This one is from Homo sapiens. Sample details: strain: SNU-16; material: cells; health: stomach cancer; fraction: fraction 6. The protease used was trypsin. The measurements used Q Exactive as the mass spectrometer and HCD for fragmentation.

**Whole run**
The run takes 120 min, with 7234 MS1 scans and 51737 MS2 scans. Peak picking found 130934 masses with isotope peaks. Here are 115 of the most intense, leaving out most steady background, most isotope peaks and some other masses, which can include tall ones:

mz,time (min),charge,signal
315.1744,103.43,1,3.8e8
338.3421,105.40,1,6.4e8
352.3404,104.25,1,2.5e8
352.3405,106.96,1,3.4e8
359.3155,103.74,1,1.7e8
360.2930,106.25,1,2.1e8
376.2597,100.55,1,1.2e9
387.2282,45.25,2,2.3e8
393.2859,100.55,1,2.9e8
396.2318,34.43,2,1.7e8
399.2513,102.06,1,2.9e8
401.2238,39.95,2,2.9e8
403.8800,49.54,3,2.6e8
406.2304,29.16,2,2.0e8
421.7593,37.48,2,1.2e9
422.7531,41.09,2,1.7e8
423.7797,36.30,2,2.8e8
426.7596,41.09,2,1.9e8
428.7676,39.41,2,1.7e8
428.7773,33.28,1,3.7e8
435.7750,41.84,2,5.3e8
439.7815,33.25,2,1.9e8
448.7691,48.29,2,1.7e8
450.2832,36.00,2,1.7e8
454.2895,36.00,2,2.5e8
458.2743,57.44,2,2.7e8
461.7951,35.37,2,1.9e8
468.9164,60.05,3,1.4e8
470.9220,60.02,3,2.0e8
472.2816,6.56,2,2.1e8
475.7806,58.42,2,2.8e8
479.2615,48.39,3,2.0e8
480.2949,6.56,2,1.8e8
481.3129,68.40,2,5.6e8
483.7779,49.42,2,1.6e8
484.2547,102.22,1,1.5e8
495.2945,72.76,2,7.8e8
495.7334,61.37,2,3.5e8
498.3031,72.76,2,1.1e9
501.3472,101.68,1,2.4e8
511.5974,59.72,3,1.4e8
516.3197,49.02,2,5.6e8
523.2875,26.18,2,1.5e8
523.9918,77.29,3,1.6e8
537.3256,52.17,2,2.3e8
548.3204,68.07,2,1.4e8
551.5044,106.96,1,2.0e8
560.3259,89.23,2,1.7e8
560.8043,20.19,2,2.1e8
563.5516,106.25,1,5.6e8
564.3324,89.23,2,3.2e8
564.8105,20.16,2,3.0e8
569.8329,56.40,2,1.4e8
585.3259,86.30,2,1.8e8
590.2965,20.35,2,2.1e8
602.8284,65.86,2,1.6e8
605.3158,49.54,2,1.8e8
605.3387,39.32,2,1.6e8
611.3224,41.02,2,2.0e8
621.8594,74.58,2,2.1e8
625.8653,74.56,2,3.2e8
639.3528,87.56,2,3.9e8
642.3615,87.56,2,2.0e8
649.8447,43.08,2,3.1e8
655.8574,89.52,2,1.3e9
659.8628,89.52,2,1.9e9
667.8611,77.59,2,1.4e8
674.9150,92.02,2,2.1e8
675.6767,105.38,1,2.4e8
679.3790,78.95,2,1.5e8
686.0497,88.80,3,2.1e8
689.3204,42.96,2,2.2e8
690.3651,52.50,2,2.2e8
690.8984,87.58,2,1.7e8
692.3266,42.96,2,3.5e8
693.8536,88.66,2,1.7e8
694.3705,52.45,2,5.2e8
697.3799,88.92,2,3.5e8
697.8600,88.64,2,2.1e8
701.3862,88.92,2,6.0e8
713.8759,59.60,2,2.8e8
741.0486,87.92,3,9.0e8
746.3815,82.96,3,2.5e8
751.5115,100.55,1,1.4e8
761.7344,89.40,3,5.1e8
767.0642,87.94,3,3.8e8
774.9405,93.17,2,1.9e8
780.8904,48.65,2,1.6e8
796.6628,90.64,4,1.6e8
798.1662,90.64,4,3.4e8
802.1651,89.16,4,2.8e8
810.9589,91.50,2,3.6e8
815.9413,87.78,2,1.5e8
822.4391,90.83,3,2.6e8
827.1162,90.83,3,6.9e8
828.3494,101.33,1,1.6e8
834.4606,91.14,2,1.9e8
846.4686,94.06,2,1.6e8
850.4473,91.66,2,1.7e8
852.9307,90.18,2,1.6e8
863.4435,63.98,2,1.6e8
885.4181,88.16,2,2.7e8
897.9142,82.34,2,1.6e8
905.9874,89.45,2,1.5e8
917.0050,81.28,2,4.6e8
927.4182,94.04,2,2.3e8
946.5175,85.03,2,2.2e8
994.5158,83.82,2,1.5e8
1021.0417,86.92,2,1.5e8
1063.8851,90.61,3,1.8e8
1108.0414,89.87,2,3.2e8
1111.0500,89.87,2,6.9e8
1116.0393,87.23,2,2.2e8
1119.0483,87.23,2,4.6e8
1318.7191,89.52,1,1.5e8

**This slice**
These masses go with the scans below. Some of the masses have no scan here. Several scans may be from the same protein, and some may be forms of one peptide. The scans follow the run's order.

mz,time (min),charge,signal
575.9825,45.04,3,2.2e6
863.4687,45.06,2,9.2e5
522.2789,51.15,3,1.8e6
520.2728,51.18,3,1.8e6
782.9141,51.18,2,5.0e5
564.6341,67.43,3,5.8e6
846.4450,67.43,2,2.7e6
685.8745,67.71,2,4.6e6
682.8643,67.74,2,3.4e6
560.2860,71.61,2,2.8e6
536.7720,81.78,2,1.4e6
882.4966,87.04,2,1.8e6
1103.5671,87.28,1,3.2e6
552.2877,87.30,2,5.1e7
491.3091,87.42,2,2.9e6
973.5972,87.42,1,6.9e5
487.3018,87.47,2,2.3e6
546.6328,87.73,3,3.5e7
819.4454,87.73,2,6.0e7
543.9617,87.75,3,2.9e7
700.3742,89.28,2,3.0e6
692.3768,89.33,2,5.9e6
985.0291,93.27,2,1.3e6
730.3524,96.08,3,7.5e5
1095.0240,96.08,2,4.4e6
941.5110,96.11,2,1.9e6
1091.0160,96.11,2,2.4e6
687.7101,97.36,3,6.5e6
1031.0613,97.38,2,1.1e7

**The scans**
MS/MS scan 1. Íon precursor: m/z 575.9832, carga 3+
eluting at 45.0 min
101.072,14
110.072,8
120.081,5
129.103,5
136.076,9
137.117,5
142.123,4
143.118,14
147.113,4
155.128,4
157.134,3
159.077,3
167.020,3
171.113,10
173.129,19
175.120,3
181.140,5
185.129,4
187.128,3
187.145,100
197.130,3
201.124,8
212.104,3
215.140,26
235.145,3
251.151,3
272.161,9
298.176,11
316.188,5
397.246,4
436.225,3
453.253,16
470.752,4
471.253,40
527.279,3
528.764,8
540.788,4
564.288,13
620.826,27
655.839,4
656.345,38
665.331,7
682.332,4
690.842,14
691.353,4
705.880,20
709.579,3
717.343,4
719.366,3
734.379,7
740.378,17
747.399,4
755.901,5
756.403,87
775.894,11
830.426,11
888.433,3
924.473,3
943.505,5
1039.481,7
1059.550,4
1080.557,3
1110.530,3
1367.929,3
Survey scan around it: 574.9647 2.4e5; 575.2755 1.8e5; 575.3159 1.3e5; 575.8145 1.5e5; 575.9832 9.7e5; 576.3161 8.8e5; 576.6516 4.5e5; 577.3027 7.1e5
Match: TITVALADGGR[Label:13C(6)]PDNTGR[Label:13C(6)] - confident, 99%
Source protein: Alanine--tRNA ligase, cytoplasmic (AARS1, P49588)
Marked peaks: 143.118 is int. VA-CO; 157.134 is int. AL-CO; 159.077 is int. TG; 171.113 is int. VA; 173.129 is int. TV-CO; 181.140 is y1; 185.129 is int. AL; 187.145 is a2; 197.130 is b2-H2O; 201.124 is int. TV; 215.140 is b2; 272.161 is int. TVA; 298.176 is b3-H2O; 316.188 is b3; 397.246 is b4-H2O; 436.225 is y4-NH3; 453.253 is y4; 471.253 is y9++; 528.764 is y10++; 564.288 is y11++; 620.826 is y12++; 656.345 is y13++; 665.331 is y6; 705.880 is y14++; 747.399 is y15-H2O++; 756.403 is y15++; 924.473 is y9-NH3; 1110.530 is y11-NH3

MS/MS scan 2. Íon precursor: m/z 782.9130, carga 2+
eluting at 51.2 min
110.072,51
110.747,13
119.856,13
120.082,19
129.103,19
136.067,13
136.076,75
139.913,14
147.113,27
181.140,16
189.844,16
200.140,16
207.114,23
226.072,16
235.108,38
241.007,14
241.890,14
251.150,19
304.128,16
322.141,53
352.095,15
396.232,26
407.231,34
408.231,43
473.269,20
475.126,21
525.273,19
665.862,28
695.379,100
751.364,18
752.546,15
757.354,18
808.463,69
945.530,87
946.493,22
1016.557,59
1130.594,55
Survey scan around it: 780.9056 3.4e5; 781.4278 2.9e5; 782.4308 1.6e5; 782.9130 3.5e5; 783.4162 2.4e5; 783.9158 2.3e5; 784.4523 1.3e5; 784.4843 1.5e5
Match: YASINAHLGIEQSR[Label:13C(6)] - confident, 99%
Source protein: Casein kinase I isoform alpha (CSNK1A1, P48729) (or a close relative)
Marked peaks: 110.072 is imm. H; 136.076 is imm. Y; 181.140 is y1; 207.114 is a2; 235.108 is b2; 251.150 is int. HL; 304.128 is b3-H2O; 322.141 is b3; 396.232 is y3; 473.269 is y8++; 525.273 is y4; 665.862 is y12++; 695.379 is y6; 757.354 is b7; 808.463 is y7; 945.530 is y8; 1016.557 is y9; 1130.594 is y10

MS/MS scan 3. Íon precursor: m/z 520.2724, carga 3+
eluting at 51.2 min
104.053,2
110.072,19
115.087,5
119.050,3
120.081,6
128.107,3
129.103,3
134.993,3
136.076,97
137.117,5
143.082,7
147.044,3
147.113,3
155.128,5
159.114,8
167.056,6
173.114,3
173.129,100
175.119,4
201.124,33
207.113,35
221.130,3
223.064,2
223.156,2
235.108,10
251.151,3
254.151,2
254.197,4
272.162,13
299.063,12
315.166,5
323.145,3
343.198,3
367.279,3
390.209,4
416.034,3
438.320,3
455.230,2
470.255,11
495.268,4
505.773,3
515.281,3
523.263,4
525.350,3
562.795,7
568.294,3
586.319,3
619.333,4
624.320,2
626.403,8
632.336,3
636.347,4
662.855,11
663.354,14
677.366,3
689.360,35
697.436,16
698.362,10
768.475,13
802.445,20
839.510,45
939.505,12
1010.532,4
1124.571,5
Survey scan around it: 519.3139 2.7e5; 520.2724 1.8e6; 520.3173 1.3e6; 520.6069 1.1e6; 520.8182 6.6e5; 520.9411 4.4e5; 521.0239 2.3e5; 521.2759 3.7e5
Relative to scan 2, the neutral mass is about 6.02 Da lighter. The peaks in common include scan 2's b2. Moved by the same mass: that scan's y1 to 175.119, y3 to 390.209, y6 to 689.360, y7 to 802.445, y8 to 939.505.
Match: YASINAHLGIEQSR - confident, 99%
Source protein: Casein kinase I isoform alpha (CSNK1A1, P48729) (or a close relative)
Marked peaks: 110.072 is imm. H; 136.076 is imm. Y; 173.129 is int. SI-CO; 175.119 is y1; 201.124 is int. SI; 207.113 is a2; 223.156 is int. HL-CO; 235.108 is b2; 251.151 is int. HL; 254.151 is int. ASI-H2O; 272.162 is int. ASI; 315.166 is int. SIN; 323.145 is int. NAH; 390.209 is y3; 455.230 is b9-H2O++; 470.255 is y8++; 505.773 is y9++; 562.795 is y10++; 619.333 is y11++; 632.336 is y5; 662.855 is y12++; 663.354 is y12++ isotope; 689.360 is y6; 698.362 is y13++; 802.445 is y7; 939.505 is y8; 1010.532 is y9; 1124.571 is y10

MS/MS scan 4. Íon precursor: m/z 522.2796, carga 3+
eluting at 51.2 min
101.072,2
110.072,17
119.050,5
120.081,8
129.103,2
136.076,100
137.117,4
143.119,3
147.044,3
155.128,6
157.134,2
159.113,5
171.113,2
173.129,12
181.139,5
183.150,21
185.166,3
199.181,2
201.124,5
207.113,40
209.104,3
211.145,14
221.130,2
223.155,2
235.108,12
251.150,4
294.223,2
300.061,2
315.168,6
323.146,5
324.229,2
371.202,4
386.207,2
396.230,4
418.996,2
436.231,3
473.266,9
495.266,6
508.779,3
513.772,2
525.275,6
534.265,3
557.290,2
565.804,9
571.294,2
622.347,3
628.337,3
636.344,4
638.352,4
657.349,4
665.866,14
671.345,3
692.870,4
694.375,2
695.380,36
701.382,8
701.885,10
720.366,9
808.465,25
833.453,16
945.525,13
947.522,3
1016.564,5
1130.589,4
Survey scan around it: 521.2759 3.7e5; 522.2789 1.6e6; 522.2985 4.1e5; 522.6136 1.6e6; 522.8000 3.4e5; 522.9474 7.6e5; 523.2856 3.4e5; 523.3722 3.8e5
The same neutral mass as scan 2, in a different charge state and at about the same time. Recurring here: that scan's y4, y6, y7, y8, y8++, y9, y10 and y12++.
Match: YASINAHLGIEQSR[Label:13C(6)] - confident, 99%
Source protein: Casein kinase I isoform alpha (CSNK1A1, P48729) (or a close relative)
Marked peaks: 101.072 is imm. Q; 110.072 is imm. H; 136.076 is imm. Y; 143.119 is int. LG-CO; 171.113 is int. LG; 173.129 is int. SI-CO; 181.139 is y1; 201.124 is int. SI; 207.113 is a2; 209.104 is int. AH; 223.155 is int. HL-CO; 235.108 is b2; 251.150 is int. HL; 315.168 is int. SIN; 323.146 is int. NAH; 386.207 is int. ASIN; 396.230 is y3; 436.231 is int. INAH; 473.266 is y8++; 508.779 is y9++; 525.275 is y4; 557.290 is y10-NH3++; 565.804 is y10++; 622.347 is y11++; 638.352 is y5; 657.349 is y12-NH3++; 665.866 is y12++; 692.870 is y13-NH3++; 695.380 is y6; 701.382 is y13++; 701.885 is y13++ isotope; 808.465 is y7; 945.525 is y8; 1016.564 is y9; 1130.589 is y10

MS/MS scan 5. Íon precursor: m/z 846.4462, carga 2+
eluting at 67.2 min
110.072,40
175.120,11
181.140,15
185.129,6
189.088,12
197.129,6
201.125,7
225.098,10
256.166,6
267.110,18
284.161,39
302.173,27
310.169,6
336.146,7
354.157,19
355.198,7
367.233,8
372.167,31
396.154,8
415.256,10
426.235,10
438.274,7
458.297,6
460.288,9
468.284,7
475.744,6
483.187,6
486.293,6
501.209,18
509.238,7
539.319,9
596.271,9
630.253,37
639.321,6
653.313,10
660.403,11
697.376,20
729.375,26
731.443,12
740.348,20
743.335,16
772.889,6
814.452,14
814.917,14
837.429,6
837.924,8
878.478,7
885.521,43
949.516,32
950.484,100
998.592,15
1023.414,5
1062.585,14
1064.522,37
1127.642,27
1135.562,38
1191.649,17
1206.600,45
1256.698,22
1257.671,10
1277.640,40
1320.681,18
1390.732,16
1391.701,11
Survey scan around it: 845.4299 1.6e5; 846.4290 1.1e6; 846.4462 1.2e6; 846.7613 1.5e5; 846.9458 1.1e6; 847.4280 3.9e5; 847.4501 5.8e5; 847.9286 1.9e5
Match: TSILAAANPISGHYDR[Label:13C(6)] - confident, 99%
Source protein: DNA replication licensing factor MCM6 (MCM6, Q14566)
Marked peaks: 110.072 is imm. H; 181.140 is y1; 185.129 is int. LA; 189.088 is b2; 201.125 is int. SI; 256.166 is int. LAA; 284.161 is b3-H2O; 302.173 is b3; 355.198 is int. PISG; 415.256 is b4; 458.297 is a5; 468.284 is b5-H2O; 475.744 is y8++; 486.293 is b5; 539.319 is b6-H2O; 639.321 is y12++; 653.313 is y5; 740.348 is y6; 950.484 is y8; 1064.522 is y9; 1135.562 is y10; 1206.600 is y11; 1277.640 is y12; 1390.732 is y13

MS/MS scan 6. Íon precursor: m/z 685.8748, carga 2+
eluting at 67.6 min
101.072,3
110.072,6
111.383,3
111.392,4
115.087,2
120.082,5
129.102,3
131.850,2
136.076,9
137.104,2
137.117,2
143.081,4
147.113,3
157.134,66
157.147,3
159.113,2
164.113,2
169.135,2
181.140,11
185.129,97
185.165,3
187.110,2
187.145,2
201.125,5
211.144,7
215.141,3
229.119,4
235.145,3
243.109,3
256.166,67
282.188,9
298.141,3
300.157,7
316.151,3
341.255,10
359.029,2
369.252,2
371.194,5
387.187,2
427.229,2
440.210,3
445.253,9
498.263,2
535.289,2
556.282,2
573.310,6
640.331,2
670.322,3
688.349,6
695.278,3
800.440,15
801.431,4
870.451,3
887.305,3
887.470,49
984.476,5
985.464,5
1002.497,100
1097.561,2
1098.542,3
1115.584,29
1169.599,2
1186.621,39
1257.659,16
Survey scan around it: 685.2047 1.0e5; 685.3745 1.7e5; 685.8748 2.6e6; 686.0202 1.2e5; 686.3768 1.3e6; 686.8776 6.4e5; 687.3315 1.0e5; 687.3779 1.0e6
Match: IAAIDSLNQYTR[Label:13C(6)] - confident, 99%
Source protein: Kynurenine--oxoglutarate transaminase 3 (KYAT3, Q6YP21)
Marked peaks: 101.072 is imm. Q; 115.087 is int. AA-CO; 136.076 is imm. Y; 143.081 is int. AA; 157.134 is a2; 164.113 is y1-NH3; 181.140 is y1; 185.129 is b2; 201.125 is int. SL; 229.119 is int. ID; 243.109 is int. NQ; 256.166 is b3; 282.188 is y2; 298.141 is int. IDS-H2O; 300.157 is int. AID; 316.151 is int. IDS; 341.255 is a4; 369.252 is b4; 371.194 is int. AAID; 387.187 is int. AIDS; 445.253 is y3; 556.282 is y4-NH3; 573.310 is y4; 670.322 is y5-NH3; 800.440 is y6; 870.451 is y7-NH3; 887.470 is y7; 985.464 is y8-NH3; 1002.497 is y8; 1115.584 is y9; 1169.599 is y10-NH3; 1186.621 is y10; 1257.659 is y11

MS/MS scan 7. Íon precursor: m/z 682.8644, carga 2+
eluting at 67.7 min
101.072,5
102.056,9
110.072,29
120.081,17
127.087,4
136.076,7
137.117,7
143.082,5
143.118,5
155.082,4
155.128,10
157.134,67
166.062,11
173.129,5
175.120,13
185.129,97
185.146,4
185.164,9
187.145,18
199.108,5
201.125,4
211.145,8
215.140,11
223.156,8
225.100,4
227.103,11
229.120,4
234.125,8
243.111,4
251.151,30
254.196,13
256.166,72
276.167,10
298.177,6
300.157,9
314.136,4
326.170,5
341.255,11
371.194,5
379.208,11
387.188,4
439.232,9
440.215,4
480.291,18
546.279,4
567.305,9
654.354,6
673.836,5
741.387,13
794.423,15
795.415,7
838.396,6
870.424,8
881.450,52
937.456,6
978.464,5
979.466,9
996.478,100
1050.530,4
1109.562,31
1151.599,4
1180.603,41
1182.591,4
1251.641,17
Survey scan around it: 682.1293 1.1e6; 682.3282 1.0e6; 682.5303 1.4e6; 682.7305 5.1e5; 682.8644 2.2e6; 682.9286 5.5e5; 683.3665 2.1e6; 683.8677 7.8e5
Against scan 6, this peptide measures about 6.02 Da lighter. The peaks in common include scan 6's b2 and b3. Shifted by that mass: scan 6's y1 to 175.120, y2 to 276.167, y3 to 439.232, y6 to 794.423, y7 to 881.450.
Match: IAAIDSLNQYTR - confident, 99%
Source protein: Kynurenine--oxoglutarate transaminase 3 (KYAT3, Q6YP21)
Marked peaks: 101.072 is imm. Q; 136.076 is imm. Y; 143.082 is int. AA; 157.134 is a2; 173.129 is int. SL-CO; 175.120 is y1; 185.129 is b2; 201.125 is int. SL; 229.120 is int. ID; 243.111 is int. NQ; 256.166 is b3; 276.167 is y2; 300.157 is int. AID; 371.194 is int. AAID; 387.188 is int. AIDS; 439.232 is y3; 546.279 is y9-H2O++; 794.423 is y6; 881.450 is y7; 978.464 is y8-H2O; 996.478 is y8; 1109.562 is y9; 1180.603 is y10; 1251.641 is y11

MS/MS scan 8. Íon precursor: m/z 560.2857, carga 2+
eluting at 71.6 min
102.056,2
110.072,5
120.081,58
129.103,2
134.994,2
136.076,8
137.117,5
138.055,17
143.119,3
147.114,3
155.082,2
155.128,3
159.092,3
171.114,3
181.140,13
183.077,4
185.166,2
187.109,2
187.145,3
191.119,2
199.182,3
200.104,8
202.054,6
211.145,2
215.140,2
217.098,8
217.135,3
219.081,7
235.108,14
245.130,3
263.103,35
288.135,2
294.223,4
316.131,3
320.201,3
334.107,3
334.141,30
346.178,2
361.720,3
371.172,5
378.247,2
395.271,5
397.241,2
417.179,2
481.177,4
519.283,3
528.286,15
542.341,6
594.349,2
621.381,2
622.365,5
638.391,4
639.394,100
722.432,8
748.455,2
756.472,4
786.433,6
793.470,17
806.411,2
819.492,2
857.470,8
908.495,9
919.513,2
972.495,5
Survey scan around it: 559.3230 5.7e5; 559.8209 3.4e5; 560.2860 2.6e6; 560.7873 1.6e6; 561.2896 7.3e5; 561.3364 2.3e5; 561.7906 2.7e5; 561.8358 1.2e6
Match: FDAM[Oxidation]PFTLR[Label:13C(6)] - confident, 99%
Source protein: Proliferation-associated protein 2G4 (PA2G4, Q9UQ80)
Marked peaks: 120.081 is imm. F; 181.140 is y1; 187.145 is int. TL-CO; 215.140 is int. TL; 217.135 is int. PF-CO; 219.081 is int. AM[Oxidation]; 235.108 is a2; 245.130 is int. PF; 263.103 is b2; 294.223 is y2; 316.131 is b3-H2O; 320.201 is y5++; 334.107 is int. DAM[Oxidation]; 334.141 is b3; 346.178 is int. PFT; 378.247 is y3-NH3; 395.271 is y3; 417.179 is b4-CH4SO; 481.177 is b4; 528.286 is p-CH4SO++; 542.341 is y4; 621.381 is y5-H2O; 622.365 is y5-NH3; 639.394 is y5; 722.432 is y6-CH4SO; 786.433 is y6; 793.470 is y7-CH4SO; 857.470 is y7; 908.495 is y8-CH4SO; 972.495 is y8

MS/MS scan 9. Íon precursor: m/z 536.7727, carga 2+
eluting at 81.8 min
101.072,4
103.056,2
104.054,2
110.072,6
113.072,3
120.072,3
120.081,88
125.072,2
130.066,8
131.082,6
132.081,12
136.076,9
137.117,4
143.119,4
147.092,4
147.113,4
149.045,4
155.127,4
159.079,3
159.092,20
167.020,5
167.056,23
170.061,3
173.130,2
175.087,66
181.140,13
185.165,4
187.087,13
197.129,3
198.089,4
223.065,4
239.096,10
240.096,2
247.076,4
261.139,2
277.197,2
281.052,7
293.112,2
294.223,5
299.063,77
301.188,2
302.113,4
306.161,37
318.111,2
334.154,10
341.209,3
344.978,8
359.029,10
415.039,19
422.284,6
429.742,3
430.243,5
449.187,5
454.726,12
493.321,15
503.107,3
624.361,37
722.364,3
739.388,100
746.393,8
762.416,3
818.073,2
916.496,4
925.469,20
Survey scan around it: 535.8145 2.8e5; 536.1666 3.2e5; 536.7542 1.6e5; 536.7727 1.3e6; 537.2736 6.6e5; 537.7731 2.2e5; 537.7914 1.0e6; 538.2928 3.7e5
Match: FWDMAQLR[Label:13C(6)] - confident, 99%
Source protein: WD repeat-containing protein 55 (WDR55, Q9H6Y2)
Marked peaks: 101.072 is imm. Q; 104.054 is imm. M; 120.081 is imm. F; 159.092 is imm. W; 181.140 is y1; 247.076 is int. DM; 277.197 is y2-NH3; 294.223 is y2; 302.113 is int. WD; 306.161 is a2; 318.111 is int. DMA; 334.154 is b2; 422.284 is y3; 449.187 is b3; 454.726 is y7-NH3++; 493.321 is y4; 624.361 is y5; 722.364 is y6-NH3; 739.388 is y6; 925.469 is y7

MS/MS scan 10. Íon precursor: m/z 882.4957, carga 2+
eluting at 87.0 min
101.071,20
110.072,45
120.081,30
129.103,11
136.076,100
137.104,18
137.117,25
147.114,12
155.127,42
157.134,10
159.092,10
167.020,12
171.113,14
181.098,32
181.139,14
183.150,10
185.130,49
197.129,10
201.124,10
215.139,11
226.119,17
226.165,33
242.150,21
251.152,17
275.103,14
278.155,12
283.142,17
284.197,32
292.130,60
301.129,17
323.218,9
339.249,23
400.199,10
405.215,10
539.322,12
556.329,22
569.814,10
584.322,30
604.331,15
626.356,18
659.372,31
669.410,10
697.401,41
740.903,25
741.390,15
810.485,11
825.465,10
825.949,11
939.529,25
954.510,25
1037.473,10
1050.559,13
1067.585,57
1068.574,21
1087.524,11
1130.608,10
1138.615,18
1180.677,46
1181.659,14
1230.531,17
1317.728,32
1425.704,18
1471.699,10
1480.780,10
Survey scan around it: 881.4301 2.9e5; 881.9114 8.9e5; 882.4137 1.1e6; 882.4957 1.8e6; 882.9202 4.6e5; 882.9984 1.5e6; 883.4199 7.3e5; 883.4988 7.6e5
Match: IAVYHLQELASAELAK[Label:13C(6)15N(2)] - confident, 99%
Source protein: Zinc finger protein 512 (ZNF512, Q96ME7)
Marked peaks: 101.071 is imm. Q; 110.072 is imm. H; 136.076 is imm. Y; 137.117 is y1-H2O; 155.127 is y1; 157.134 is a2; 171.113 is int. AV; 185.130 is b2; 226.165 is y2; 242.150 is int. LQ; 251.152 is int. HL; 284.197 is b3; 301.129 is int. YH; 339.249 is y3; 400.199 is int. VYH; 539.322 is y5; 556.329 is a5; 569.814 is b10++; 584.322 is b5; 604.331 is b11-H2O++; 626.356 is y6; 659.372 is y12++; 669.410 is a6; 697.401 is b6; 740.903 is y13++; 810.485 is y8; 825.465 is b7; 825.949 is y15++; 939.529 is y9; 954.510 is b8; 1050.559 is b9-NH3; 1067.585 is b9; 1138.615 is b10; 1180.677 is y11; 1317.728 is y12; 1480.780 is y13

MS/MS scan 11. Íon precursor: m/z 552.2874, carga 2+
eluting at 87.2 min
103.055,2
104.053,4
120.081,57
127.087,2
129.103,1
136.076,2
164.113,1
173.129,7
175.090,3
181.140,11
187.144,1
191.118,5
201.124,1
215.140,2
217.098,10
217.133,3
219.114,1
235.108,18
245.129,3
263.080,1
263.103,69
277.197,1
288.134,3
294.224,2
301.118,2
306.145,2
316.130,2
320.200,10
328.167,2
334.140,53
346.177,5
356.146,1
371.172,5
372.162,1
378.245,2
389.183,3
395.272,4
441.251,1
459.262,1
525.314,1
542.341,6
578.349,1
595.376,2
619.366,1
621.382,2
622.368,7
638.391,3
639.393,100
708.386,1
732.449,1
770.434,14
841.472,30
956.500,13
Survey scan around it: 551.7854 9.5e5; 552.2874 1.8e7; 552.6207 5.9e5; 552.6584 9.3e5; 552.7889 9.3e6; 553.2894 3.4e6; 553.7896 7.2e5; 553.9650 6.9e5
Relative to scan 8, this peptide measures about 16.00 Da lighter. Recurring here: scan 8's b2, b3, y1, y2, y3, y4, y5 and y5++. Moved by the same mass: scan 8's y6 to 770.434, y7 to 841.472, y8 to 956.500.
Match: FDAMPFTLR[Label:13C(6)] - confident, 99%
Source protein: Proliferation-associated protein 2G4 (PA2G4, Q9UQ80)
Marked peaks: 104.053 is imm. M; 120.081 is imm. F; 164.113 is y1-NH3; 181.140 is y1; 187.144 is int. TL-CO; 215.140 is int. TL; 217.133 is int. PF-CO; 235.108 is a2; 245.129 is int. PF; 263.103 is b2; 277.197 is y2-NH3; 294.224 is y2; 306.145 is a3; 316.130 is b3-H2O; 320.200 is y5++; 328.167 is int. PFT-H2O; 334.140 is b3; 346.177 is int. PFT; 378.245 is y3-NH3; 395.272 is y3; 459.262 is int. PFTL; 525.314 is y4-NH3; 542.341 is y4; 621.382 is y5-H2O; 622.368 is y5-NH3; 639.393 is y5; 770.434 is y6; 841.472 is y7; 956.500 is y8

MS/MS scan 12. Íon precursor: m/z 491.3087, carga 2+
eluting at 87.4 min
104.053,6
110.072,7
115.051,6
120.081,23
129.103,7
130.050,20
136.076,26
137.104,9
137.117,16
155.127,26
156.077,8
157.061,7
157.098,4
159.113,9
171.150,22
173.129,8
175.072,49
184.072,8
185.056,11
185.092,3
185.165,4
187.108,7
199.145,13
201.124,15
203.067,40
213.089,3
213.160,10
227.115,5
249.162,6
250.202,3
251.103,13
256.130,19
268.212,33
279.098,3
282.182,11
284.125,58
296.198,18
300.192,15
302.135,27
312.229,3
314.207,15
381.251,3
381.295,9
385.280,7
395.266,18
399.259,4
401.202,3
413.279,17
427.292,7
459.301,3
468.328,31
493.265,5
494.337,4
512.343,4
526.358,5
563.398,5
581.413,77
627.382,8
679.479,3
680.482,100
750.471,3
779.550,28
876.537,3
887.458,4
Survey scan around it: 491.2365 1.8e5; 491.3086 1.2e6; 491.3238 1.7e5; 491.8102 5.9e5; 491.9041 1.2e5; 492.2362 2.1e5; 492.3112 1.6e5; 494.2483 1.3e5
Match: DSVVLSLLK[Label:13C(6)15N(2)] - confident, 99%
Source protein: Centromere/kinetochore protein zw10 homolog (ZW10, O43264)
Marked peaks: 137.117 is y1-H2O; 155.127 is y1; 159.113 is int. SV-CO; 171.150 is int. VV-CO; 173.129 is int. LS-CO; 175.072 is a2; 185.056 is b2-H2O; 185.165 is int. VL-CO; 187.108 is int. SV; 199.145 is int. VV; 201.124 is int. LS; 203.067 is b2; 213.160 is int. VL; 250.202 is y2-H2O; 268.212 is y2; 282.182 is int. VLS-H2O; 284.125 is b3-H2O; 296.198 is int. LSL-H2O; 300.192 is int. VLS; 302.135 is b3; 312.229 is int. VVL; 314.207 is int. LSL; 381.295 is y3; 399.259 is int. SVVL; 401.202 is b4; 413.279 is int. VLSL; 427.292 is int. LSLL; 468.328 is y4; 563.398 is y5-H2O; 581.413 is y5; 680.482 is y6; 779.550 is y7

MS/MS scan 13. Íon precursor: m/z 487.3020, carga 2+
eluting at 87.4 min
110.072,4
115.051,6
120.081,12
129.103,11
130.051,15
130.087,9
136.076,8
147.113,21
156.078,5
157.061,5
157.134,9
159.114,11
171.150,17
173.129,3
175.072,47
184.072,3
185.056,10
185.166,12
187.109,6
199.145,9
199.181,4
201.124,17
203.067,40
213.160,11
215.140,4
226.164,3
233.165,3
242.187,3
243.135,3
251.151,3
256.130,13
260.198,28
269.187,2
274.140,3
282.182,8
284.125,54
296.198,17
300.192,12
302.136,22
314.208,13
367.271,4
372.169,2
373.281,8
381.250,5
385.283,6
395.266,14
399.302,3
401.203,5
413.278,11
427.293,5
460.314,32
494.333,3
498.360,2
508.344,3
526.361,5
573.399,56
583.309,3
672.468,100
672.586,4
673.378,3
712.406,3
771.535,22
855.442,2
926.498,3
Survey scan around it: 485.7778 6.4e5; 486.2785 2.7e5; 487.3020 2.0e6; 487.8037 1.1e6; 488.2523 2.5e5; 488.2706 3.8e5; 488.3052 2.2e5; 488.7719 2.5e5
Against scan 12, this peptide measures about 8.01 Da lighter. Shared peaks include scan 12's b2, b3 and b4. Shifted by that mass: that scan's y1 to 147.113, y2 to 260.198, y3 to 373.281, y4 to 460.314, y5 to 573.399.
Match: DSVVLSLLK - confident, 99%
Source protein: Centromere/kinetochore protein zw10 homolog (ZW10, O43264)
Marked peaks: 129.103 is y1-H2O; 130.087 is y1-NH3; 147.113 is y1; 159.114 is int. SV-CO; 171.150 is int. VV-CO; 173.129 is int. LS-CO; 175.072 is a2; 185.056 is b2-H2O; 185.166 is int. VL-CO; 187.109 is int. SV; 199.145 is int. VV; 201.124 is int. LS; 203.067 is b2; 213.160 is int. VL; 242.187 is y2-H2O; 260.198 is y2; 274.140 is a3; 282.182 is int. VLS-H2O; 284.125 is b3-H2O; 296.198 is int. LSL-H2O; 300.192 is int. VLS; 302.136 is b3; 314.208 is int. LSL; 373.281 is y3; 401.203 is b4; 413.278 is int. VLSL; 427.293 is int. LSLL; 460.314 is y4; 573.399 is y5; 583.309 is b6-H2O; 672.468 is y6; 771.535 is y7

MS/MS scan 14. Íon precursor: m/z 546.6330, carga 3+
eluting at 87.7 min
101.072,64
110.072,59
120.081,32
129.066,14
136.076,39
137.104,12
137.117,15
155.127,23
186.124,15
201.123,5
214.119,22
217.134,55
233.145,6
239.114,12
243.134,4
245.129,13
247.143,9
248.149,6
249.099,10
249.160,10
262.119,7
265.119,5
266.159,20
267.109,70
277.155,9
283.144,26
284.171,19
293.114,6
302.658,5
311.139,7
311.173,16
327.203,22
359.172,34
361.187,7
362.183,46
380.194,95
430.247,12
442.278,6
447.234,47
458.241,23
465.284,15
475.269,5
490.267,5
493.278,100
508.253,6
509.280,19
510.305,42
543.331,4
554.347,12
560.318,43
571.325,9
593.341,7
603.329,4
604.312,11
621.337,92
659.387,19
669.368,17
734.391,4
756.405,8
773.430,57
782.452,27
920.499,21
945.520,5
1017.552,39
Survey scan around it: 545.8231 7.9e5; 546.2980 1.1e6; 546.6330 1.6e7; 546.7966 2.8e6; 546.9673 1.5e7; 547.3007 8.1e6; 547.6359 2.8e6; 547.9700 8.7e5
Match: HELLQPFNVLYEK[Label:13C(6)15N(2)] - confident, 99%
Source protein: Proliferation-associated protein 2G4 (PA2G4, Q9UQ80)
Marked peaks: 101.072 is imm. Q; 110.072 is imm. H; 120.081 is imm. F; 136.076 is imm. Y; 137.117 is y1-H2O; 155.127 is y1; 186.124 is int. NV-CO; 214.119 is int. NV; 217.134 is int. PF-CO; 239.114 is a2; 243.134 is int. EL; 245.129 is int. PF; 247.143 is b4++; 249.099 is b2-H2O; 249.160 is int. LY-CO; 262.119 is int. FN; 265.119 is int. YE-CO; 266.159 is y2-H2O; 267.109 is b2; 277.155 is int. LY; 284.171 is y2; 293.114 is int. YE; 302.658 is b5-NH3++; 311.173 is b5++; 327.203 is int. NVL; 359.172 is int. PFN; 361.187 is int. FNV; 362.183 is b3-H2O; 380.194 is b3; 447.234 is y3; 458.241 is int. PFNV; 465.284 is a4; 475.269 is b4-H2O; 490.267 is int. NVLY; 493.278 is b4; 509.280 is y8++; 560.318 is y4; 571.325 is int. PFNVL; 593.341 is a5; 603.329 is b5-H2O; 604.312 is b5-NH3; 621.337 is b5; 659.387 is y5; 734.391 is int. PFNVLY; 756.405 is y6-NH3; 773.430 is y6; 920.499 is y7; 1017.552 is y8

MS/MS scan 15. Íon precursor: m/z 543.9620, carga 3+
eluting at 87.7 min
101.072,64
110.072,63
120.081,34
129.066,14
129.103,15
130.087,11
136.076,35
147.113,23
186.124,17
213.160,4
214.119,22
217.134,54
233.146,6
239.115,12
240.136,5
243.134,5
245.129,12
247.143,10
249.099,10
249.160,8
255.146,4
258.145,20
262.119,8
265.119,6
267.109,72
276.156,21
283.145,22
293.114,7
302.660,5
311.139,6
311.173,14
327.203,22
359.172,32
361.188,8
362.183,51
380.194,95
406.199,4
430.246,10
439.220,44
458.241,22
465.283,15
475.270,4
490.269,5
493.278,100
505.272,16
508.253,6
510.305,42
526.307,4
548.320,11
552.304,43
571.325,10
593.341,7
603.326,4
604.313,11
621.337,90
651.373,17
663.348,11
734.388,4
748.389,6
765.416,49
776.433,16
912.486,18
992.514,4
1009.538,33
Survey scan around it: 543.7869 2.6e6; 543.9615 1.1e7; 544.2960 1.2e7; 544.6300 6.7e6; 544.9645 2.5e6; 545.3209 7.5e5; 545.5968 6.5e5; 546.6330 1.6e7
Relative to scan 14, this peptide measures about 8.01 Da lighter. The peaks in common include scan 14's b2, b3, b4, b4++, b5 and b5++. Shifted by that mass: scan 14's y1 to 147.113, y2 to 276.156, y3 to 439.220, y4 to 552.304, y5 to 651.373.
Match: HELLQPFNVLYEK - confident, 99%
Source protein: Proliferation-associated protein 2G4 (PA2G4, Q9UQ80)
Marked peaks: 101.072 is imm. Q; 110.072 is imm. H; 120.081 is imm. F; 129.103 is y1-H2O; 130.087 is y1-NH3; 136.076 is imm. Y; 147.113 is y1; 186.124 is int. NV-CO; 213.160 is int. VL; 214.119 is int. NV; 217.134 is int. PF-CO; 239.115 is a2; 243.134 is int. EL; 245.129 is int. PF; 247.143 is b4++; 249.099 is b2-H2O; 258.145 is y2-H2O; 262.119 is int. FN; 265.119 is int. YE-CO; 267.109 is b2; 276.156 is y2; 293.114 is int. YE; 302.660 is b5-NH3++; 311.173 is b5++; 327.203 is int. NVL; 359.172 is int. PFN; 361.188 is int. FNV; 362.183 is b3-H2O; 380.194 is b3; 406.199 is int. LYE; 439.220 is y3; 458.241 is int. PFNV; 465.283 is a4; 475.270 is b4-H2O; 490.269 is int. NVLY; 493.278 is b4; 505.272 is y8++; 552.304 is y4; 571.325 is int. PFNVL; 593.341 is a5; 603.326 is b5-H2O; 604.313 is b5-NH3; 621.337 is b5; 651.373 is y5; 734.388 is int. PFNVLY; 748.389 is y6-NH3; 765.416 is y6; 912.486 is y7; 992.514 is y8-NH3; 1009.538 is y8

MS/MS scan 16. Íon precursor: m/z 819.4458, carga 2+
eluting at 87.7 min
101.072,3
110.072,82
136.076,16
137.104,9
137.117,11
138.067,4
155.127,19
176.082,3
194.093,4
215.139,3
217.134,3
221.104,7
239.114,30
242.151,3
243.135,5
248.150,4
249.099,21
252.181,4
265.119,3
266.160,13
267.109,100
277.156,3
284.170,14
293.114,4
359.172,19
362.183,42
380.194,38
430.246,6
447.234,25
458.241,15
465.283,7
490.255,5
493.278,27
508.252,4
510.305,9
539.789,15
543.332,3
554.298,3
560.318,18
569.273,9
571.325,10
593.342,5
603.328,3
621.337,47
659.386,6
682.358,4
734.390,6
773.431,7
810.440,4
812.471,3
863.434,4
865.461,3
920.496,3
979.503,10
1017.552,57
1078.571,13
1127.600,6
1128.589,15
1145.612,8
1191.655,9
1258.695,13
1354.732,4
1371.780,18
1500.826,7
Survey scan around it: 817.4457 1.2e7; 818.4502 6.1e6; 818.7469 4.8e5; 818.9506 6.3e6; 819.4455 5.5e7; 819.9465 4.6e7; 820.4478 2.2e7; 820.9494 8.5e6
The same neutral mass as scan 14, in a different charge state and at about the same time. Shared peaks include that scan's y1, y2, y3, y4, y5, y6, y7 and y8.
Match: HELLQPFNVLYEK[Label:13C(6)15N(2)] - confident, 99%
Source protein: Proliferation-associated protein 2G4 (PA2G4, Q9UQ80)
Marked peaks: 101.072 is imm. Q; 110.072 is imm. H; 136.076 is imm. Y; 137.117 is y1-H2O; 155.127 is y1; 215.139 is int. EL-CO; 239.114 is a2; 242.151 is int. LQ; 243.135 is int. EL; 249.099 is b2-H2O; 265.119 is int. YE-CO; 266.160 is y2-H2O; 267.109 is b2; 277.156 is int. LY; 284.170 is y2; 293.114 is int. YE; 359.172 is int. PFN; 362.183 is b3-H2O; 380.194 is b3; 447.234 is y3; 458.241 is int. PFNV; 465.283 is a4; 490.255 is b8++; 493.278 is b4; 539.789 is b9++; 560.318 is y4; 571.325 is int. PFNVL; 593.342 is a5; 603.328 is b5-H2O; 621.337 is b5; 659.386 is y5; 734.390 is int. PFNVLY; 773.431 is y6; 810.440 is p-H2O++; 865.461 is b7; 920.496 is y7; 979.503 is b8; 1017.552 is y8; 1078.571 is b9; 1127.600 is y9-H2O; 1128.589 is y9-NH3; 1145.612 is y9; 1191.655 is b10; 1258.695 is y10; 1371.780 is y11; 1500.826 is y12

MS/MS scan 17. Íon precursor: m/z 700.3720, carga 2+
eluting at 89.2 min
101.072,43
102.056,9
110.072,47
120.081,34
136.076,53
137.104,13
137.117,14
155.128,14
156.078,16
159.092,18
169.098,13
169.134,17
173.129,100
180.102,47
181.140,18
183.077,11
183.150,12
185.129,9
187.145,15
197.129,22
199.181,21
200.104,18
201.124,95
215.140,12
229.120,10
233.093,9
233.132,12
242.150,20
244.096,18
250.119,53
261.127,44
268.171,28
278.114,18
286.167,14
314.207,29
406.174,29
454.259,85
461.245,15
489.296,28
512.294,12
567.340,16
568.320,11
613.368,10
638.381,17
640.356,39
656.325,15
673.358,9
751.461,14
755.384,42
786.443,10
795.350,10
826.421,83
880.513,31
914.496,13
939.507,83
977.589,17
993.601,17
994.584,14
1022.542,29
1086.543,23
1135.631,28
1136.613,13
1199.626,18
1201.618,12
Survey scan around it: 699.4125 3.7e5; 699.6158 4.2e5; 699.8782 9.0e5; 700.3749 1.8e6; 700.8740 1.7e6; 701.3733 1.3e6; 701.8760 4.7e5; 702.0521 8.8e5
Match: TVLM[Oxidation]LADQMISR[Label:13C(6)] - confident, 99%
Source protein: Casein kinase I isoform alpha (CSNK1A1, P48729) (or a close relative)
Marked peaks: 101.072 is imm. Q; 173.129 is a2; 181.140 is y1; 201.124 is b2; 268.171 is y2; 314.207 is b3; 461.245 is b4; 512.294 is y4; 640.356 is y5; 755.384 is y6; 826.421 is y7; 939.507 is y8; 1022.542 is y9-CH4SO; 1086.543 is y9; 1135.631 is y10-CH4SO; 1199.626 is y10

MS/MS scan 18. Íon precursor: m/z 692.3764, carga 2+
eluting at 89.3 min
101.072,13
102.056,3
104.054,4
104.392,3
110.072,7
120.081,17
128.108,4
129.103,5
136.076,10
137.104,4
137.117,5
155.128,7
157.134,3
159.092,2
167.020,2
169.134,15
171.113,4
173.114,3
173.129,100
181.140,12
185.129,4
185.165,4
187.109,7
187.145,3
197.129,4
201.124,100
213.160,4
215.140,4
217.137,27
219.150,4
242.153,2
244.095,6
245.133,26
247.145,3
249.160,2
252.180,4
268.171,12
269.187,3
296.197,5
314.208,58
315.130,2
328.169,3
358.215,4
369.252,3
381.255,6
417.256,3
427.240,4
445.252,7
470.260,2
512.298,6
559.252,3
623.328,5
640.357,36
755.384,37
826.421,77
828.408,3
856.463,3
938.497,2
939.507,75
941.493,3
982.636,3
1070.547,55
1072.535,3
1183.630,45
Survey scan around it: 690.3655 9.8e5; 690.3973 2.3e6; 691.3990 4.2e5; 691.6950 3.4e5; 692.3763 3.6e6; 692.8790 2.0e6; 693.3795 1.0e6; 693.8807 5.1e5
Compared with scan 17, this peptide measures about 15.99 Da lighter. The peaks in common include scan 17's b3, y1, y2, y4, y5, y6, y7 and y8. Moved by the same mass: that scan's b4 to 445.252, y9 to 1070.547, y10 to 1183.630.
Match: TVLMLADQMISR[Label:13C(6)] - confident, 99%
Source protein: Casein kinase I isoform alpha (CSNK1A1, P48729) (or a close relative)
Marked peaks: 101.072 is imm. Q; 104.054 is imm. M; 157.134 is int. LA-CO; 173.129 is a2; 181.140 is y1; 185.129 is int. LA; 185.165 is int. VL-CO; 201.124 is b2; 213.160 is int. VL; 217.137 is int. LM-CO; 244.095 is int. DQ; 245.133 is int. LM; 268.171 is y2; 296.197 is b3-H2O; 314.208 is b3; 315.130 is int. ADQ; 358.215 is int. LML; 381.255 is y3; 417.256 is a4; 427.240 is b4-H2O; 445.252 is b4; 470.260 is y8++; 512.298 is y4; 623.328 is y5-NH3; 640.357 is y5; 755.384 is y6; 826.421 is y7; 939.507 is y8; 1070.547 is y9; 1183.630 is y10

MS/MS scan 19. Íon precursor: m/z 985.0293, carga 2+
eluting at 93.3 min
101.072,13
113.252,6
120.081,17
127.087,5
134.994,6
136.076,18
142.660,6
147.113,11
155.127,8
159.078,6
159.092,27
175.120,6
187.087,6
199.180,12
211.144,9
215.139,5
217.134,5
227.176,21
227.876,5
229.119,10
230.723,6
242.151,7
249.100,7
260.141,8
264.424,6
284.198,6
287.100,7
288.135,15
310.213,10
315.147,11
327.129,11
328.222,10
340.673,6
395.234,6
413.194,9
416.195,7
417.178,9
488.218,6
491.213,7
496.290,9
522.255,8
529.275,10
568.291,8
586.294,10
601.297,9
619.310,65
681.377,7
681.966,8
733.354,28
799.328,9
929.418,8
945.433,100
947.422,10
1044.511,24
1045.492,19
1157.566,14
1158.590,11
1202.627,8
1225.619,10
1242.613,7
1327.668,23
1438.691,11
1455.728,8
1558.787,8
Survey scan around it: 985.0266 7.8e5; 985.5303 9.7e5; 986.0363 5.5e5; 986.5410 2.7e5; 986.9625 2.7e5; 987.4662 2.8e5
Match: LLTWQGLIVPDNPPYDK - confident, 99%
Source protein: Ubiquitin-conjugating enzyme E2 L3 (UBE2L3, P68036)
Marked peaks: 101.072 is imm. Q; 136.076 is imm. Y; 147.113 is y1; 159.092 is imm. W; 199.180 is a2; 215.139 is int. LT; 227.176 is b2; 260.141 is int. TW-CO; 284.198 is int. GLI; 288.135 is int. TW; 310.213 is b3-H2O; 315.147 is int. WQ; 327.129 is int. PDN; 328.222 is b3; 416.195 is int. TWQ; 496.290 is b4-H2O; 522.255 is y4; 529.275 is int. LTWQ; 601.297 is y5-H2O; 619.310 is y5; 681.377 is b6-H2O; 733.354 is y6; 945.433 is y8; 1044.511 is y9; 1157.566 is y10; 1455.728 is y13

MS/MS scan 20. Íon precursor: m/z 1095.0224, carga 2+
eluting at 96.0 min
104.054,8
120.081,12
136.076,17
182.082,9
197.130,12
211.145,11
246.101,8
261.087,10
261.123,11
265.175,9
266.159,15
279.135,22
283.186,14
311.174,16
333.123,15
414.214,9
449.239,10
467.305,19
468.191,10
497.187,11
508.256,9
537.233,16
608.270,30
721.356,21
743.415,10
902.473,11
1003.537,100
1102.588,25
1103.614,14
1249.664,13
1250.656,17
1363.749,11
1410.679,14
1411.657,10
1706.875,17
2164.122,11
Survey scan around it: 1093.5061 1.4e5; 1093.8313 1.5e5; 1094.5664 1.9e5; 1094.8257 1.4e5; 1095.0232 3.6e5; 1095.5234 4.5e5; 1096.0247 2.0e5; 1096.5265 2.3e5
Match: MSNYDTDLFVPYFEAIQK[Label:13C(6)15N(2)] - fairly confident, 90%
Source protein: Alanine--tRNA ligase, cytoplasmic (AARS1, P49588)
Marked peaks: 104.054 is imm. M; 120.081 is imm. F; 136.076 is imm. Y; 197.130 is int. VP; 261.123 is int. PY; 265.175 is y2-H2O; 266.159 is y2-NH3; 283.186 is y2; 333.123 is b3; 467.305 is y4; 537.233 is int. PYFE; 608.270 is int. PYFEA; 721.356 is int. PYFEAI; 743.415 is y6; 1003.537 is y8; 1102.588 is y9; 1249.664 is y10; 1250.656 is y10 isotope

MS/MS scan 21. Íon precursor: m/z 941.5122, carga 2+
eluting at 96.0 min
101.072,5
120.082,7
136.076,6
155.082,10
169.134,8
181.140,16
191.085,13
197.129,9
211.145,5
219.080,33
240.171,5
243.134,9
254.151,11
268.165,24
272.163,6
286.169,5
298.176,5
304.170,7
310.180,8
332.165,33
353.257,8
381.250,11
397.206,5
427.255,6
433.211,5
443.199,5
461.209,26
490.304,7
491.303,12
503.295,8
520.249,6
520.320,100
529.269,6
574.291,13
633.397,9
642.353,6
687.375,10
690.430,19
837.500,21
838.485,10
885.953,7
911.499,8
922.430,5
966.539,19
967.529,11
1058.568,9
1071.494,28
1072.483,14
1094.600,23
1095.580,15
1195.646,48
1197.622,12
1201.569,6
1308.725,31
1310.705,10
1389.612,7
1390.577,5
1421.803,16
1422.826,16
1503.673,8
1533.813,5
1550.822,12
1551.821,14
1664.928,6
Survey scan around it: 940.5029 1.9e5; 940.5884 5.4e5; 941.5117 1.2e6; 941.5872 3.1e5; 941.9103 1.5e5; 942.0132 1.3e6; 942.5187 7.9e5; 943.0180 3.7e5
Match: M[Oxidation]ALELLTQEFGIPIER[Label:13C(6)] - confident, 99%
Source protein: Alanine--tRNA ligase, cytoplasmic (AARS1, P49588)
Marked peaks: 101.072 is imm. Q; 120.082 is imm. F; 155.082 is b2-CH4SO; 181.140 is y1; 191.085 is a2; 211.145 is int. IP; 219.080 is b2; 243.134 is int. LE; 268.165 is b3-CH4SO; 304.170 is a3; 310.180 is y2; 332.165 is b3; 381.250 is int. GIPI; 397.206 is b4-CH4SO; 427.255 is int. ALEL; 433.211 is a4; 443.199 is b4-H2O; 461.209 is b4; 503.295 is y4-NH3; 520.320 is y4; 574.291 is b5; 633.397 is y5; 687.375 is b6; 690.430 is y6; 837.500 is y7; 966.539 is y8; 1094.600 is y9; 1195.646 is y10; 1308.725 is y11; 1421.803 is y12; 1533.813 is y13-NH3

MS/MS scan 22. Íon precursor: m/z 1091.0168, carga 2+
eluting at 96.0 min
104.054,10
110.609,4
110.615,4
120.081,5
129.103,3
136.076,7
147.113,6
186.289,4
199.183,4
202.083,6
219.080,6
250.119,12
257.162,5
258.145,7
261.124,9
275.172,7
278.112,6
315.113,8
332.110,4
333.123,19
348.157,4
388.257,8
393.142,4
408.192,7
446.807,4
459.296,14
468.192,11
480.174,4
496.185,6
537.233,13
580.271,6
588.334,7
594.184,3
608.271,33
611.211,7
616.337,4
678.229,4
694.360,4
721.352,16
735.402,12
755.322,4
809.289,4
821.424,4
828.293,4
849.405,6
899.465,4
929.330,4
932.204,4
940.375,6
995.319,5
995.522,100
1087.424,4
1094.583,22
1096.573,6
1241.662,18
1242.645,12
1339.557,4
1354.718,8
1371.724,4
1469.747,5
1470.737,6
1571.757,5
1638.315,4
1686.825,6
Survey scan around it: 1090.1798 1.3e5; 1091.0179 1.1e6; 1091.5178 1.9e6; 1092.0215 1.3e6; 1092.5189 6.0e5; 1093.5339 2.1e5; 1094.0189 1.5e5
Compared with scan 20, the neutral mass is about 8.01 Da lighter. The peaks in common include that scan's b3. Moved by the same mass: scan 20's y2 to 275.172, y4 to 459.296, y6 to 735.402, y8 to 995.522, y9 to 1094.583.
Match: MSNYDTDLFVPYFEAIQK - confident, 99%
Source protein: Alanine--tRNA ligase, cytoplasmic (AARS1, P49588)
Marked peaks: 104.054 is imm. M; 120.081 is imm. F; 129.103 is y1-H2O; 136.076 is imm. Y; 147.113 is y1; 202.083 is int. SN; 219.080 is b2; 250.119 is int. NY-CO; 257.162 is y2-H2O; 258.145 is y2-NH3; 261.124 is int. PY; 275.172 is y2; 278.112 is int. NY; 315.113 is b3-H2O; 332.110 is int. DTD; 333.123 is b3; 348.157 is int. FEA; 388.257 is y3; 393.142 is int. NYD; 408.192 is int. PYF; 459.296 is y4; 468.192 is a4; 480.174 is int. SNYD; 496.185 is b4; 537.233 is int. PYFE; 588.334 is y5; 594.184 is b5-NH3; 608.271 is int. PYFEA; 611.211 is b5; 721.352 is int. PYFEAI; 735.402 is y6; 809.289 is b7-H2O; 940.375 is b8; 995.522 is y8; 1087.424 is b9; 1094.583 is y9; 1241.662 is y10; 1354.718 is y11; 1469.747 is y12

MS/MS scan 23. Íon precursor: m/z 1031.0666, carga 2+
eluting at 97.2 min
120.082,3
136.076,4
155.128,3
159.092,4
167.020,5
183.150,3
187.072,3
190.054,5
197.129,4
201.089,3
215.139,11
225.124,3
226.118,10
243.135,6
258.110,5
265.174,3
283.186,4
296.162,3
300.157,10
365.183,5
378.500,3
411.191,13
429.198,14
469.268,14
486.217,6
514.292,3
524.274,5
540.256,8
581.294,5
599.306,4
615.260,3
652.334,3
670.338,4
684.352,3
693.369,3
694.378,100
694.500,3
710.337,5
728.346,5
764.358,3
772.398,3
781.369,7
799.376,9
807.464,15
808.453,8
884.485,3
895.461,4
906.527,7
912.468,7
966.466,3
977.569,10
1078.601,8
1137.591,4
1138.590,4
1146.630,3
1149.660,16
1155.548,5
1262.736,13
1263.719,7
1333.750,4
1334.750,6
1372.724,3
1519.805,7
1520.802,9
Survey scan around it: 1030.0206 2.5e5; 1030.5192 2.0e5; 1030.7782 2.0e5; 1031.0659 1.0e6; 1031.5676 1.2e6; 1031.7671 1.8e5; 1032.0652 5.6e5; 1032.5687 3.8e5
Match: EIADLGEALATAVIPQWQK[Label:13C(6)15N(2)] - confident, 99%
Source protein: Alanine--tRNA ligase, cytoplasmic (AARS1, P49588)
Marked peaks: 155.128 is y1; 159.092 is imm. W; 187.072 is int. AD; 201.089 is int. EA; 215.139 is a2; 225.124 is b2-H2O; 226.118 is int. PQ; 243.135 is b2; 258.110 is int. GEA; 265.174 is y2-H2O; 283.186 is y2; 296.162 is b3-H2O; 300.157 is int. IAD; 411.191 is b4-H2O; 429.198 is b4; 469.268 is y3; 524.274 is b5-H2O; 540.256 is int. PQWQ; 581.294 is b6-H2O; 599.306 is b6; 694.378 is y5; 710.337 is b7-H2O; 728.346 is b7; 781.369 is b8-H2O; 799.376 is b8; 807.464 is y6; 808.453 is y15-NH3++; 906.527 is y7; 912.468 is b9; 977.569 is y8; 1078.601 is y9; 1137.591 is b12-H2O; 1138.590 is b12-H2O isotope; 1149.660 is y10; 1262.736 is y11; 1333.750 is y12; 1334.750 is y12 isotope

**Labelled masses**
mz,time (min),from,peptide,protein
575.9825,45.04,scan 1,TITVALADGGR[Label:13C(6)]PDNTGR[Label:13C(6)],AARS1
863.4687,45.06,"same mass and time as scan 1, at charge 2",TITVALADGGR[Label:13C(6)]PDNTGR[Label:13C(6)],AARS1
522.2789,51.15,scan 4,YASINAHLGIEQSR[Label:13C(6)],CSNK1A1 (or a close relative)
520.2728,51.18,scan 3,YASINAHLGIEQSR,CSNK1A1 (or a close relative)
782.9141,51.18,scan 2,YASINAHLGIEQSR[Label:13C(6)],CSNK1A1 (or a close relative)
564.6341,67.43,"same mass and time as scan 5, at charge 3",TSILAAANPISGHYDR[Label:13C(6)],MCM6
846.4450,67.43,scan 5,TSILAAANPISGHYDR[Label:13C(6)],MCM6
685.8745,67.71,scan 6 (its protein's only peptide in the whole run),IAAIDSLNQYTR[Label:13C(6)],KYAT3 (rests on one peptide)
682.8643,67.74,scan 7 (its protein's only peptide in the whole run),IAAIDSLNQYTR,KYAT3 (rests on one peptide)
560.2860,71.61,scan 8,FDAM[Oxidation]PFTLR[Label:13C(6)],PA2G4
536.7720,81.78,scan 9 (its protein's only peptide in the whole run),FWDMAQLR[Label:13C(6)],WDR55 (rests on one peptide)
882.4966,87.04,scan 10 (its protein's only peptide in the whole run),IAVYHLQELASAELAK[Label:13C(6)15N(2)],ZNF512 (rests on one peptide)
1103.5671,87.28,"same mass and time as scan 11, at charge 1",FDAMPFTLR[Label:13C(6)],PA2G4
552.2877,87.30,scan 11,FDAMPFTLR[Label:13C(6)],PA2G4
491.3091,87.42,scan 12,DSVVLSLLK[Label:13C(6)15N(2)],ZW10
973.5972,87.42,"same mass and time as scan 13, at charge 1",DSVVLSLLK,ZW10
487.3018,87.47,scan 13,DSVVLSLLK,ZW10
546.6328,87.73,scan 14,HELLQPFNVLYEK[Label:13C(6)15N(2)],PA2G4
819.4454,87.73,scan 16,HELLQPFNVLYEK[Label:13C(6)15N(2)],PA2G4
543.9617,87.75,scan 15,HELLQPFNVLYEK,PA2G4
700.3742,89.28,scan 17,TVLM[Oxidation]LADQMISR[Label:13C(6)],CSNK1A1 (or a close relative)
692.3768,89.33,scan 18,TVLMLADQMISR[Label:13C(6)],CSNK1A1 (or a close relative)
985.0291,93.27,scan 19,LLTWQGLIVPDNPPYDK,UBE2L3
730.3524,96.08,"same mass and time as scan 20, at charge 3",MSNYDTDLFVPYFEAIQK[Label:13C(6)15N(2)],AARS1
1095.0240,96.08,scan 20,MSNYDTDLFVPYFEAIQK[Label:13C(6)15N(2)],AARS1
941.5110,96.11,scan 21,M[Oxidation]ALELLTQEFGIPIER[Label:13C(6)],AARS1
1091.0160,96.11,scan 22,MSNYDTDLFVPYFEAIQK,AARS1
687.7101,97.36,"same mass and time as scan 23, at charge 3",EIADLGEALATAVIPQWQK[Label:13C(6)15N(2)],AARS1
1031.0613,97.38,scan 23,EIADLGEALATAVIPQWQK[Label:13C(6)15N(2)],AARS1

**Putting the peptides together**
- Scans 1, 20, 21, 22 and 23: 4 peptides of Alanine--tRNA ligase, cytoplasmic (AARS1, P49588). These scans cover residues 117-132, 255-272, 304-320 and 794-812 of its 968 residues.
- Scans 2, 3, 4, 17 and 18: 2 peptides of Casein kinase I isoform alpha (CSNK1A1, P48729). These scans cover residues 112-123 and 187-200 of its 337 residues. Each could also come from a close relative.
- Scans 8, 11, 14, 15 and 16: 2 peptides of Proliferation-associated protein 2G4 (PA2G4, Q9UQ80). These scans cover residues 273-281 and 299-311 of its 394 residues.